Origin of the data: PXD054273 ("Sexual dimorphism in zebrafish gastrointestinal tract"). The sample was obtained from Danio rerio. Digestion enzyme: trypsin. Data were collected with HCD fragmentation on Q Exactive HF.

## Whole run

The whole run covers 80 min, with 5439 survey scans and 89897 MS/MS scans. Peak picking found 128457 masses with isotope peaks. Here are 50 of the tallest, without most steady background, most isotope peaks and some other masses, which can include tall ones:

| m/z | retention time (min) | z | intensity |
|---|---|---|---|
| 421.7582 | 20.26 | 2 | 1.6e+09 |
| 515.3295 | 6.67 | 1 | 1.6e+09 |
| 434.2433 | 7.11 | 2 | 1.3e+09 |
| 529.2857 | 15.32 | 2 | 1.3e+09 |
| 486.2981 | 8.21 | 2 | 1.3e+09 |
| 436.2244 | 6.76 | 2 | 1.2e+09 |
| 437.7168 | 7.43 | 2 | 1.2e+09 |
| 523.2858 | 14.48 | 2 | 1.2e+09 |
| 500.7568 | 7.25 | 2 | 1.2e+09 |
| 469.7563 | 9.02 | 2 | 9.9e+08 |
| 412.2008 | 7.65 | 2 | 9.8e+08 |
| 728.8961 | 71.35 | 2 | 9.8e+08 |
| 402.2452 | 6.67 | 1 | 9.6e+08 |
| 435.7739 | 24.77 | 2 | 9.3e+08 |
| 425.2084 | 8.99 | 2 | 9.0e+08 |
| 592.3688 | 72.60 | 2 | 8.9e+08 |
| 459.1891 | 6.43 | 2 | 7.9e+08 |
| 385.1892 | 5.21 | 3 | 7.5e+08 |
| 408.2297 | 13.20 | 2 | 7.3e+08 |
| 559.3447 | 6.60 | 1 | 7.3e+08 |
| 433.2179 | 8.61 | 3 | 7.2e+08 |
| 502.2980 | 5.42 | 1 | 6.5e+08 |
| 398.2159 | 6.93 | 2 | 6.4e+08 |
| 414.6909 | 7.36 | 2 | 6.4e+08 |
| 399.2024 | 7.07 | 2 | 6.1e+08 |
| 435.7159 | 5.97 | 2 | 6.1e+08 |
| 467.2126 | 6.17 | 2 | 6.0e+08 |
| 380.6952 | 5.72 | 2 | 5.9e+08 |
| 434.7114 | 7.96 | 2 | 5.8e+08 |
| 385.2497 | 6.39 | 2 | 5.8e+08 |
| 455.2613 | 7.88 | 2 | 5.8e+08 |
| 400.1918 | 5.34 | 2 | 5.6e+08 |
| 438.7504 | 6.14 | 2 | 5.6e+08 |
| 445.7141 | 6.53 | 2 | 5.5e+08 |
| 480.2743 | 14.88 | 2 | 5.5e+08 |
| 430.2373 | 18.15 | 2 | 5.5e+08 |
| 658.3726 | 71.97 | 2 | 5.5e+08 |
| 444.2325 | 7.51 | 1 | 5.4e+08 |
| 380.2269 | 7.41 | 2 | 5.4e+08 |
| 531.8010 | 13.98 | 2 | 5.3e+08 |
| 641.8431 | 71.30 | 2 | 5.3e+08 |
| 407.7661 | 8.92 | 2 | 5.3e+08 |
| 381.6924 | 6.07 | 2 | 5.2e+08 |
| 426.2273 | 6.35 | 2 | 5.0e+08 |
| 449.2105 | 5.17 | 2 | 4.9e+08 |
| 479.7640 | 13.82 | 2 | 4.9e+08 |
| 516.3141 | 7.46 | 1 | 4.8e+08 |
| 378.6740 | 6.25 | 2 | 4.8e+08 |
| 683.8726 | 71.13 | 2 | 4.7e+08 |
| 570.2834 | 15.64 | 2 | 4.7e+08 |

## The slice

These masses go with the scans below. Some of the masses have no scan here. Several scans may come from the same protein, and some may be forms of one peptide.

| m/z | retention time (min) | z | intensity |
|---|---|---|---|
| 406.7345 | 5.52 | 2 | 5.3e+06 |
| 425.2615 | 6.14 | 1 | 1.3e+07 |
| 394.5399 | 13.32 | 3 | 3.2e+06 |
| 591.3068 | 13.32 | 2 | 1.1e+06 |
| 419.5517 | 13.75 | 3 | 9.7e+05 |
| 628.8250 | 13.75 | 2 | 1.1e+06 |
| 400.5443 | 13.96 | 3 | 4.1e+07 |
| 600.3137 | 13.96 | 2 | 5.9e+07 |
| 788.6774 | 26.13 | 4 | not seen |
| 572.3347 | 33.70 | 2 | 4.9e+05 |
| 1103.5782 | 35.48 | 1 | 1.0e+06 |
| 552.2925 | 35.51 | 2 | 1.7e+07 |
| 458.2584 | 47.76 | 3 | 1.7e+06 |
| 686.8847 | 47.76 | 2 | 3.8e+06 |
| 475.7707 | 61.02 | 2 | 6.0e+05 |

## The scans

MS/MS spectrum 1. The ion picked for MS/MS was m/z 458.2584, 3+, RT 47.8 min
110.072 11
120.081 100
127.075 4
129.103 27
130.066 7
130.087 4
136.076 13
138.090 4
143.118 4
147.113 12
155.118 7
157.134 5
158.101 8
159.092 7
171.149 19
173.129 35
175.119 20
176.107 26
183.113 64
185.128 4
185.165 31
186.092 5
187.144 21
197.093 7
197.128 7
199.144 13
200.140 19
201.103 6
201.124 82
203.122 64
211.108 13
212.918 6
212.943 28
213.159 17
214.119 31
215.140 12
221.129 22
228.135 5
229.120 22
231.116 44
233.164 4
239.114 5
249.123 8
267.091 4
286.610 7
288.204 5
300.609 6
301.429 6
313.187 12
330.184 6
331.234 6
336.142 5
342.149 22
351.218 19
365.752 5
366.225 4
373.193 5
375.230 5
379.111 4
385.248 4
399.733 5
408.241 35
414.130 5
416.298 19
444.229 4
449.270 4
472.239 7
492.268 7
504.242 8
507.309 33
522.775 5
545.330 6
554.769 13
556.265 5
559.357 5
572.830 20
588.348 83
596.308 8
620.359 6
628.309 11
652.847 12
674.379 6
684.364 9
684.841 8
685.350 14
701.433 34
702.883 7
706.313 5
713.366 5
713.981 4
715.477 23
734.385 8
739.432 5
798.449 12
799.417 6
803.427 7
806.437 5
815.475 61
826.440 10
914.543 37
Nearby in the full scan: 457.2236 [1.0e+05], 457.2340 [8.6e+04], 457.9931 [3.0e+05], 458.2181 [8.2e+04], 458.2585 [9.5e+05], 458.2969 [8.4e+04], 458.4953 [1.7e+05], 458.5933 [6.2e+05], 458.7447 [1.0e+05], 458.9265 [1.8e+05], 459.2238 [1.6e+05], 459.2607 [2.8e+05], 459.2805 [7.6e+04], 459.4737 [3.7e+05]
Fragment annotation: 175.119 [y1]; 288.204 [y2]; 416.298 [y3]; 588.348 [y5]; 701.433 [y6]; 351.218 [y6++]; 815.475 [y7]; 408.241 [y7++]; 914.543 [y8]; 507.309 [y9++]; 572.830 [y10++]; 229.120 [b2]; 200.140 [y3-NH3++]; 798.449 [y7-NH3]; 211.108 [b2-H2O]; 342.149 [b3-H2O]; 201.124 [a2]; 313.187 [int. VVN]; 330.184 [int. VMV]; 444.229 [int. MVVN]
Call: EVMVVNIGDKLR
Conf.: confident

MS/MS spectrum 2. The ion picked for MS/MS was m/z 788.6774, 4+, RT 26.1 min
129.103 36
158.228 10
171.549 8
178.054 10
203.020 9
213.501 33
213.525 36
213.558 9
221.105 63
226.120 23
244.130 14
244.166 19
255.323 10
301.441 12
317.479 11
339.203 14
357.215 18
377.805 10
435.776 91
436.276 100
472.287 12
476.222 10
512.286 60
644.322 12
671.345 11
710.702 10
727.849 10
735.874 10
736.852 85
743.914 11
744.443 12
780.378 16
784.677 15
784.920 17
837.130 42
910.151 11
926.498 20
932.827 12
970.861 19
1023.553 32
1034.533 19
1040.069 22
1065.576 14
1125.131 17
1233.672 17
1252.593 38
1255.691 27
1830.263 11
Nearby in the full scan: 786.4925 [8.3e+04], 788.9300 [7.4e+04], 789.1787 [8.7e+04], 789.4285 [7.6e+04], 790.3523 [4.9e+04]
Fragment annotation: none made
Call: not identified

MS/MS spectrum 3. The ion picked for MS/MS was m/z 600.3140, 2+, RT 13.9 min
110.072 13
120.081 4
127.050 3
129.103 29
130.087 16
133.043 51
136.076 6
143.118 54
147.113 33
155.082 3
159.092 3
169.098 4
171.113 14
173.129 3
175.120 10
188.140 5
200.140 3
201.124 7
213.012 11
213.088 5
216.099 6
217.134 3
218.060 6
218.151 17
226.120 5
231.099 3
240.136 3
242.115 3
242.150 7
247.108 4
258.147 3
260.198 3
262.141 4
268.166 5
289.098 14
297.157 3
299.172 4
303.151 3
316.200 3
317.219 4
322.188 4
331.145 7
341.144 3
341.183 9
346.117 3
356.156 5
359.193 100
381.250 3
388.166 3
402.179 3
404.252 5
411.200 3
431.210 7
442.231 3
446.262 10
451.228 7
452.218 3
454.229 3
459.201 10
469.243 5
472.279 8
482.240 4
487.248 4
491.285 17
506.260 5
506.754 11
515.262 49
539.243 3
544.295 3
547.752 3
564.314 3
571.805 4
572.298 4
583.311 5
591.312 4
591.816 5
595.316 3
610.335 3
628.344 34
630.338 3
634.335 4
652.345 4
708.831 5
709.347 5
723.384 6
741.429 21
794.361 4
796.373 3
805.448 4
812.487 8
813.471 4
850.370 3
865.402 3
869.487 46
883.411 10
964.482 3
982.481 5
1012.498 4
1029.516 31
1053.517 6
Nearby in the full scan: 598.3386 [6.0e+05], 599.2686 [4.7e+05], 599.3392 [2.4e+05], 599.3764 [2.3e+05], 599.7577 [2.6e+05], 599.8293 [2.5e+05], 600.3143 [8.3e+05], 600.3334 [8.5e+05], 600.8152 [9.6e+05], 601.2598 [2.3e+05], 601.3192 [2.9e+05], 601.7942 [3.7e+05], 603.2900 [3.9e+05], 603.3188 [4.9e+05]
Fragment annotation: 147.113 [y1]; 218.151 [y2]; 317.219 [y3]; 404.252 [y4]; 491.285 [y5]; 628.344 [y6]; 741.429 [y7]; 869.487 [y9]; 1029.516 [y10]; 515.262 [y10++]; 571.805 [y11++]; 171.113 [b2]; 331.145 [b3]; 388.166 [b4]; 459.201 [b5]; 709.347 [b7]; 796.373 [b8]; 883.411 [b9]; 982.481 [b10]; 1053.517 [b11]; 129.103 [y1-H2O]; 130.087 [y1-NH3]; 200.140 [y2-H2O]; 201.124 [y2-NH3]; 610.335 [y6-H2O]; 1012.498 [y10-NH3]; 506.260 [y10-H2O++]; 506.754 [y10-NH3++]; 865.402 [b9-H2O]; 143.118 [a2]; 303.151 [a3]; 431.210 [a5]; 591.312 [p-H2O++]; 218.060 [int. C[+57.0215]G]; 240.136 [int. SVA-H2O]; 242.150 [int. GAI]; 258.147 [int. SVA]; 289.098 [int. C[+57.0215]GA]; 322.188 [int. AIH]; 402.179 [int. LC[+57.0215]GA]; 411.200 [int. HSSV]; 110.072 [imm H]; 133.043 [imm C(cam)]; 591.816 [p-H2O++ isotope]
Call: GLC[+57.0215]GAIHSSVAK
Conf.: confident

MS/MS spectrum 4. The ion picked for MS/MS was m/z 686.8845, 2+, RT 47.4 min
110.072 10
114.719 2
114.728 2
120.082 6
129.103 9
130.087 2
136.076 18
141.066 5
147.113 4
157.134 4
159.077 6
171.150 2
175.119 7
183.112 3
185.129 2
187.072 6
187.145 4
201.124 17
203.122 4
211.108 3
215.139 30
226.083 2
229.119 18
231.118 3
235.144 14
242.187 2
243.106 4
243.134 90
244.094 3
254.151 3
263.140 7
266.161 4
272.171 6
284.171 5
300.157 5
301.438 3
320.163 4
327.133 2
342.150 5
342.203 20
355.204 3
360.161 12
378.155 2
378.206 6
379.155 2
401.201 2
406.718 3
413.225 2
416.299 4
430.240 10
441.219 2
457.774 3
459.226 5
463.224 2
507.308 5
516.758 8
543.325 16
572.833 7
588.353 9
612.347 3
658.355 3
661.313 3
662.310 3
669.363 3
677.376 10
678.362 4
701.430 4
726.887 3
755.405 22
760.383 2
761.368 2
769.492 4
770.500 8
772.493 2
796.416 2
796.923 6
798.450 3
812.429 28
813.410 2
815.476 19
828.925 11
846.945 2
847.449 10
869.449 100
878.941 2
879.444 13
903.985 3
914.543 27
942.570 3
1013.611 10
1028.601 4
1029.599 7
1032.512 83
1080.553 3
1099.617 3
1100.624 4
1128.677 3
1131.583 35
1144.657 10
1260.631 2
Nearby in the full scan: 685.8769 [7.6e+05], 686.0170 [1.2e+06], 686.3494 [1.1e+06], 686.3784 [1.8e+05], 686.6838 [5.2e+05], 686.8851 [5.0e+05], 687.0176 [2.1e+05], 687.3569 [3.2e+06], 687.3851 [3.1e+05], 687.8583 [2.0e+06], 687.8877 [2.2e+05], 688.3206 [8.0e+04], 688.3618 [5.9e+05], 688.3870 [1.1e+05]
The same neutral mass as scan 1, in a different charge state and at about the same time. Recurring here: that scan's y1, y3, y5, y6, y7, y8, y9++ and y10++.
Fragment annotation: 175.119 [y1]; 416.299 [y3]; 588.353 [y5]; 701.430 [y6]; 815.476 [y7]; 914.543 [y8]; 457.774 [y8++]; 1013.611 [y9]; 507.308 [y9++]; 1144.657 [y10]; 572.833 [y10++]; 229.119 [b2]; 360.161 [b3]; 459.226 [b4]; 798.450 [y7-NH3]; 211.108 [b2-H2O]; 342.150 [b3-H2O]; 441.219 [b4-H2O]; 201.124 [a2]; 678.362 [p-NH3++]
Call: EVMVVNIGDKLR
Conf.: confident
Probably co-isolated: LEVYGGPDLSAPR (2+), giving 243.134 [b2]; 272.171 [y2]; 342.203 [b3]; 430.240 [y4]; 543.325 [y5]; 658.355 [y6]; 755.405 [y7]; 812.429 [y8]; 869.449 [y9]; 1032.512 [y10]; 1131.583 [y11]; 1260.631 [y12]

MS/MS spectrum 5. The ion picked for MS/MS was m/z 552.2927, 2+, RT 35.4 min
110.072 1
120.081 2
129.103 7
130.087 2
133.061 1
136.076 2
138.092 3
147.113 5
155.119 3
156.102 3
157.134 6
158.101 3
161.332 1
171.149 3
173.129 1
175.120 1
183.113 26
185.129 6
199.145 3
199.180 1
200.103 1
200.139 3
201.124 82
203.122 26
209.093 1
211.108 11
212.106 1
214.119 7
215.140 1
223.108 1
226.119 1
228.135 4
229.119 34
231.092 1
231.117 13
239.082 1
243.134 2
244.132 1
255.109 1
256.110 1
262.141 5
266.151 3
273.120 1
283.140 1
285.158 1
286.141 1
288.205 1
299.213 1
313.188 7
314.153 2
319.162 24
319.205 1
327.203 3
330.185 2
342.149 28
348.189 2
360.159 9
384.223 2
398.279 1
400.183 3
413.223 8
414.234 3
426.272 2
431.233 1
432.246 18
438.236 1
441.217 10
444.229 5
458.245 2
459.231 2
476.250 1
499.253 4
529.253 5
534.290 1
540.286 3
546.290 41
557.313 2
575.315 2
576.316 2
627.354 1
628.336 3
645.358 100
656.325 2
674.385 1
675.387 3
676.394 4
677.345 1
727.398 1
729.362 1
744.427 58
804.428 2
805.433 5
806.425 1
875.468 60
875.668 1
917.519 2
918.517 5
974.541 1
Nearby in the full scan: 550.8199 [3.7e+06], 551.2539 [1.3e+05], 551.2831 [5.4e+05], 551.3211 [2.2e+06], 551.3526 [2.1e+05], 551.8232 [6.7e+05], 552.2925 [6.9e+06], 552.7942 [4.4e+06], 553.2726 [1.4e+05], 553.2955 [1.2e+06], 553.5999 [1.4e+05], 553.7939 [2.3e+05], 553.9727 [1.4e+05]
Relative to scan 1, the neutral mass is about 269.18 Da lighter. Shared peaks include that scan's b2. Moved by the same mass: scan 1's y3 to 147.113 (y1 here), y5 to 319.162 (y3 here), y6 to 432.246 (y4 here), y7 to 546.290 (y5 here), y8 to 645.358 (y6 here).
Fragment annotation: 147.113 [y1]; 262.141 [y2]; 319.162 [y3]; 432.246 [y4]; 546.290 [y5]; 645.358 [y6]; 744.427 [y7]; 875.468 [y8]; 438.236 [y8++]; 974.541 [y9]; 229.119 [b2]; 360.159 [b3]; 459.231 [b4]; 129.103 [y1-H2O]; 130.087 [y1-NH3]; 244.132 [y2-H2O]; 414.234 [y4-H2O]; 627.354 [y6-H2O]; 628.336 [y6-NH3]; 727.398 [y7-NH3]; 211.108 [b2-H2O]; 342.149 [b3-H2O]; 441.217 [b4-H2O]; 540.286 [b5-H2O]; 201.124 [a2]; 431.233 [a4]; 171.149 [int. VV-CO]; 199.145 [int. VV]; 200.139 [int. NI-CO]; 203.122 [int. VM-CO]; 214.119 [int. VN]; 228.135 [int. NI]; 231.117 [int. VM]; 285.158 [int. NIG]; 286.141 [int. IGD]; 313.188 [int. VVN]; 327.203 [int. VNI]; 330.185 [int. VMV]; 384.223 [int. VNIG]; 400.183 [int. NIGD]; 426.272 [int. VVNI]; 444.229 [int. MVVN]
Call: EVMVVNIGDK
Conf.: confident
Probably co-isolated: ALLEVVQSGGK (2+), giving 185.129 [b2]; 348.189 [y4]; 476.250 [y5]; 575.315 [y6]; 674.385 [y7]

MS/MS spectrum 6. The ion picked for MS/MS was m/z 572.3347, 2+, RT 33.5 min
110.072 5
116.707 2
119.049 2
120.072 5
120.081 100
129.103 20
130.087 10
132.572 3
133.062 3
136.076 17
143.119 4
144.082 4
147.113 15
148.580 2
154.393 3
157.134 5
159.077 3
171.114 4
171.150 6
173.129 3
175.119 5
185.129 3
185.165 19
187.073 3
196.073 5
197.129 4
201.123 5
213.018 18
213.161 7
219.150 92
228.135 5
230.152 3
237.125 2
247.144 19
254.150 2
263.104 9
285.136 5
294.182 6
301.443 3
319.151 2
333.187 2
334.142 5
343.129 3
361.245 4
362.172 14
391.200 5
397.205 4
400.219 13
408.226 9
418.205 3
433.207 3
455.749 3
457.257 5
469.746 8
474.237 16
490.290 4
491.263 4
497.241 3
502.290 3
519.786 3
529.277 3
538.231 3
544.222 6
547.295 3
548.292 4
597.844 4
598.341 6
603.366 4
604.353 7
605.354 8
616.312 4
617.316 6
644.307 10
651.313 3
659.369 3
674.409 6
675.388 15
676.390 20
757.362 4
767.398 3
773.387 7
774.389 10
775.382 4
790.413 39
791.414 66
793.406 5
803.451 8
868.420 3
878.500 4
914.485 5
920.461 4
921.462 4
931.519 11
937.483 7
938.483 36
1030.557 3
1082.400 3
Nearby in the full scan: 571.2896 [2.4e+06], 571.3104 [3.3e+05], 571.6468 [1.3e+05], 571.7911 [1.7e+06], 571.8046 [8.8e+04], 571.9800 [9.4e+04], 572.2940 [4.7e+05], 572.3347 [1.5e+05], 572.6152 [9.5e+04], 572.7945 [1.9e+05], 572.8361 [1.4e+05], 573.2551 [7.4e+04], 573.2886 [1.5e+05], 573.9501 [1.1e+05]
Fragment annotation: 147.113 [y1]; 361.245 [y3]; 490.290 [y4]; 603.366 [y5]; 674.409 [y6]; 803.451 [y7]; 931.519 [y8]; 213.161 [b2]; 129.103 [y1-H2O]; 130.087 [y1-NH3]; 914.485 [y8-NH3]; 457.257 [y8-H2O++]; 185.165 [a2]
Call: IVQEAIETIK
Conf.: probable

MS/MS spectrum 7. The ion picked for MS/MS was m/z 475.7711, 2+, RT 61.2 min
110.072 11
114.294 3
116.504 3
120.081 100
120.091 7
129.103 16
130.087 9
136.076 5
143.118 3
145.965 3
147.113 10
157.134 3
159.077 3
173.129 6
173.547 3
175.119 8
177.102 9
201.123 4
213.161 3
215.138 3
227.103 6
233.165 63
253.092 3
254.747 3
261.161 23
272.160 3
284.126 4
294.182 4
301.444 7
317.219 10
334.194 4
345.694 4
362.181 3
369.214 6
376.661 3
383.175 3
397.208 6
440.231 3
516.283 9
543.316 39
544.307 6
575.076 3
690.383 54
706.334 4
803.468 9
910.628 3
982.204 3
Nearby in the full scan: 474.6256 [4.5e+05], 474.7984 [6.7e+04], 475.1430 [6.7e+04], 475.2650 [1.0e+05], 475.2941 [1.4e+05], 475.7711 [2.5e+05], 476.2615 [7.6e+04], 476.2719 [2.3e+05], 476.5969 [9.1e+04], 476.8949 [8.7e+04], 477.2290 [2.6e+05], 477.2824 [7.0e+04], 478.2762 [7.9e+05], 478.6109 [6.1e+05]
Fragment annotation: 147.113 [y1]; 317.219 [y3]; 543.316 [y5]; 272.160 [y5++]; 690.383 [y6]; 345.694 [y6++]; 803.468 [y7]; 261.161 [b2]; 129.103 [y1-H2O]; 130.087 [y1-NH3]; 233.165 [a2]; 227.103 [int. PE]; 284.126 [int. PEG]; 397.208 [int. PEGI]; 120.081 [imm F]
Call: FLFPEGIK
Conf.: likely

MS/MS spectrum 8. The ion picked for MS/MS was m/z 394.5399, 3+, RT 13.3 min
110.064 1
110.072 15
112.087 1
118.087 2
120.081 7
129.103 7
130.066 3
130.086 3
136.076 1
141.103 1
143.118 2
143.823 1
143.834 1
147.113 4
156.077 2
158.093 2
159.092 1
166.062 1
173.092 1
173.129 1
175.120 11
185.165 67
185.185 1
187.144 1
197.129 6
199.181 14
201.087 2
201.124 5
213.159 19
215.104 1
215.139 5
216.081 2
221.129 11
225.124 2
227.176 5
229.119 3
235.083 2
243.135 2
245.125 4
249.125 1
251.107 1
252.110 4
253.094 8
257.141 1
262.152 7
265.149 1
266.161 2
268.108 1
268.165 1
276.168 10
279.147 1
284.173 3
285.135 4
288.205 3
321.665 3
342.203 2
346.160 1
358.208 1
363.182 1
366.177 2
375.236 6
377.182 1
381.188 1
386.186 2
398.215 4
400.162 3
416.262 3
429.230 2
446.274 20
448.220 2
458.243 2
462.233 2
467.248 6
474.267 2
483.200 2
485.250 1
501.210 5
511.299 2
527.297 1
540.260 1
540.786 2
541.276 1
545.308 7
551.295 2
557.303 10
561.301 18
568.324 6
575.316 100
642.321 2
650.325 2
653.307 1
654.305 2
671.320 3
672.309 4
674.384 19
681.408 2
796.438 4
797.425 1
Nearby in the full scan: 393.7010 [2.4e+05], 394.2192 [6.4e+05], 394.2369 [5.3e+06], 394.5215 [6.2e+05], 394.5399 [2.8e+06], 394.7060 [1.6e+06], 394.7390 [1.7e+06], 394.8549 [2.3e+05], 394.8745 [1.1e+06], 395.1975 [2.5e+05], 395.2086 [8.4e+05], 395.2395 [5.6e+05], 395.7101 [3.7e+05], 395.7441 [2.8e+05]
Fragment annotation: 147.113 [y1]; 284.173 [y2]; 398.215 [y3]; 511.299 [y4]; 568.324 [y5]; 681.408 [y6]; 796.438 [y7]; 467.248 [y8++]; 540.786 [y9++]; 249.125 [b2]; 386.186 [b3]; 501.210 [b4]; 251.107 [b4++]; 671.320 [b6]; 129.103 [y1-H2O]; 130.086 [y1-NH3]; 266.161 [y2-H2O]; 381.188 [y3-NH3]; 551.295 [y5-NH3]; 458.243 [y8-H2O++]; 483.200 [b4-H2O]; 653.307 [b6-H2O]; 221.129 [a2]; 110.072 [imm H]; 120.081 [imm F]
Call: TFHDIGLNHK
Conf.: confident

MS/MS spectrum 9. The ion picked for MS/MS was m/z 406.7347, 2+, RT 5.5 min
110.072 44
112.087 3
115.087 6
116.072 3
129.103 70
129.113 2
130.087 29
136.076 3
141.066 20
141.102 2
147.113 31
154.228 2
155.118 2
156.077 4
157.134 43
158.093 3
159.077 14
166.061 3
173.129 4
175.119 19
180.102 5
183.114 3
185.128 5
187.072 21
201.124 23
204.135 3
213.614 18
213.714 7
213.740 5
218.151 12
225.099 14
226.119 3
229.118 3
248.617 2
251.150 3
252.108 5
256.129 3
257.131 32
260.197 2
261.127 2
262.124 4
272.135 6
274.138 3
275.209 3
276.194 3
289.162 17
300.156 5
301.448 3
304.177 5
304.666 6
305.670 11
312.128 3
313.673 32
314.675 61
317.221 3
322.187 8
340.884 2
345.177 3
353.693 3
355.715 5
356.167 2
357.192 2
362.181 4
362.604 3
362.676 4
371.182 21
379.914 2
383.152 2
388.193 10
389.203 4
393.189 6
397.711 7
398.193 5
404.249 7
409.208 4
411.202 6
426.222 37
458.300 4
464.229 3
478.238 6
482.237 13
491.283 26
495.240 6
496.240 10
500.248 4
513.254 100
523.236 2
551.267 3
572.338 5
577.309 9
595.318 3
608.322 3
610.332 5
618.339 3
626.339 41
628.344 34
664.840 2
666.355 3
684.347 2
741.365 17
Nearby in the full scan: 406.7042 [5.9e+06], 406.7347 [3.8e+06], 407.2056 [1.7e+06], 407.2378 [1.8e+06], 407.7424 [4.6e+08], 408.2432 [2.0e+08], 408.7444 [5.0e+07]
Relative to scan 3, the neutral mass is about 387.16 Da lighter. Recurring here: that scan's y1, y2, y3, y4, y5 and y6. Shifted by that mass: that scan's b7 to 322.187 (b3 here), b10 to 595.318 (b6 here), b11 to 666.355 (b7 here).
Fragment annotation: 147.113 [y1]; 218.151 [y2]; 317.221 [y3]; 404.249 [y4]; 491.283 [y5]; 628.344 [y6]; 314.675 [y6++]; 185.128 [b2]; 322.187 [b3]; 595.318 [b6]; 666.355 [b7]; 129.103 [y1-H2O]; 130.087 [y1-NH3]; 201.124 [y2-NH3]; 610.332 [y6-H2O]; 305.670 [y6-H2O++]; 304.177 [b3-H2O]; 478.238 [b5-H2O]; 577.309 [b6-H2O]; 289.162 [b6-H2O++]; 157.134 [a2]; 256.129 [int. SSV-H2O]; 274.138 [int. SSV]; 312.128 [int. HSS]; 345.177 [int. SSVA]; 411.202 [int. HSSV]; 110.072 [imm H]
Call: AIHSSVAK
Conf.: confident

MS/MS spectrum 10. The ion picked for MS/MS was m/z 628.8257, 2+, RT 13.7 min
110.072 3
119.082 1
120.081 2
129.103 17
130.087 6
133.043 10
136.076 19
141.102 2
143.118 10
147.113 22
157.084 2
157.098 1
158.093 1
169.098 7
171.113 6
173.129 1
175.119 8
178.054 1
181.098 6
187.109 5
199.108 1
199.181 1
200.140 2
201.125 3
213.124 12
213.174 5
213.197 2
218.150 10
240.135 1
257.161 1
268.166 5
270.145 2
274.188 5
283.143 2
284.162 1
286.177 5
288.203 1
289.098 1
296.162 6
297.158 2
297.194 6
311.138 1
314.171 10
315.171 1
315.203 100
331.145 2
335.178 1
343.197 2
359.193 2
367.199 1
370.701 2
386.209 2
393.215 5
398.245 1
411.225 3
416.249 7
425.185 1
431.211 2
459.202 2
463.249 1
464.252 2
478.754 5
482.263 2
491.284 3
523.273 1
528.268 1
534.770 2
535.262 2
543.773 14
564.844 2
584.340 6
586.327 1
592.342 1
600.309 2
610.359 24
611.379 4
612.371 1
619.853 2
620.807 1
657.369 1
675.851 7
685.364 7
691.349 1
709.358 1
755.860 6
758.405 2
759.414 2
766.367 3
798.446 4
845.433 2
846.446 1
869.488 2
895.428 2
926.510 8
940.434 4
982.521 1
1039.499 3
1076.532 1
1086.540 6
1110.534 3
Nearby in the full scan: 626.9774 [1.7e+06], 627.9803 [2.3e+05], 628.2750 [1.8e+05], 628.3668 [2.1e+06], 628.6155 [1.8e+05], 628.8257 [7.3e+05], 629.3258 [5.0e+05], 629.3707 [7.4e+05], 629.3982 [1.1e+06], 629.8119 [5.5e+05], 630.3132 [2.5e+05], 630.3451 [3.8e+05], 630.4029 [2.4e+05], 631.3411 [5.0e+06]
Against scan 3, this peptide measures about 57.02 Da heavier. Recurring here: scan 3's b2, b3, b5, y1, y2 and y5. Shifted by that mass: that scan's b7 to 766.367, b9 to 940.434, b10 to 1039.499, b11 to 1110.534, y6 to 685.364.
Fragment annotation: 147.113 [y1]; 218.150 [y2]; 491.284 [y5]; 685.364 [y6]; 798.446 [y7]; 869.488 [y8]; 926.510 [y9]; 1086.540 [y10]; 543.773 [y10++]; 600.309 [y11++]; 171.113 [b2]; 331.145 [b3]; 459.202 [b5]; 766.367 [b7]; 940.434 [b9]; 1039.499 [b10]; 1110.534 [b11]; 129.103 [y1-H2O]; 130.087 [y1-NH3]; 200.140 [y2-H2O]; 201.125 [y2-NH3]; 534.770 [y10-H2O++]; 535.262 [y10-NH3++]; 143.118 [a2]; 431.211 [a5]; 289.098 [int. C[+57.0215]GA]; 110.072 [imm H]; 133.043 [imm C(cam)]
Call: GLC[+57.0215]GAIH[+57.0215]SSVAK
Conf.: probable

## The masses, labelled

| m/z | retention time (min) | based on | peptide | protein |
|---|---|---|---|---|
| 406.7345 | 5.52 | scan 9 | AIHSSVAK | atp5f1c |
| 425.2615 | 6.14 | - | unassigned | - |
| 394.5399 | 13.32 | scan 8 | TFHDIGLNHK | ndrg1a |
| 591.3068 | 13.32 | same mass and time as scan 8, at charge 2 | TFHDIGLNHK | ndrg1a |
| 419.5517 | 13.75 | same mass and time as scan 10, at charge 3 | GLC[+57.0215]GAIH[+57.0215]SSVAK | atp5f1c |
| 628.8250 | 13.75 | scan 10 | GLC[+57.0215]GAIH[+57.0215]SSVAK | atp5f1c |
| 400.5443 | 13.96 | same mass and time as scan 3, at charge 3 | GLC[+57.0215]GAIHSSVAK | atp5f1c |
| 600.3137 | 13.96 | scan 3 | GLC[+57.0215]GAIHSSVAK | atp5f1c |
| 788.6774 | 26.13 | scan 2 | unassigned | - |
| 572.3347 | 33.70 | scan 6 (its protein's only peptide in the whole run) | IVQEAIETIK | lnpep (rests on one peptide) |
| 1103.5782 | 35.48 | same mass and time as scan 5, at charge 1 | EVMVVNIGDK | atp5f1c |
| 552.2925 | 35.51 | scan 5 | EVMVVNIGDK | atp5f1c |
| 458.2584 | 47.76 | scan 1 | EVMVVNIGDKLR | atp5f1c |
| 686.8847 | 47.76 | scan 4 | EVMVVNIGDKLR | atp5f1c |
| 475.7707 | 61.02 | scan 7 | FLFPEGIK (uncertain) | aldh1l2, if the peptide is right |

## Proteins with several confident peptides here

- Scans 1, 3, 4, 5, 9 and 10: 4 peptides of ATP synthase subunit gamma (atp5f1c, A0A8M1P526). These scans cover residues 96-107 and 122-133 of its 293 residues.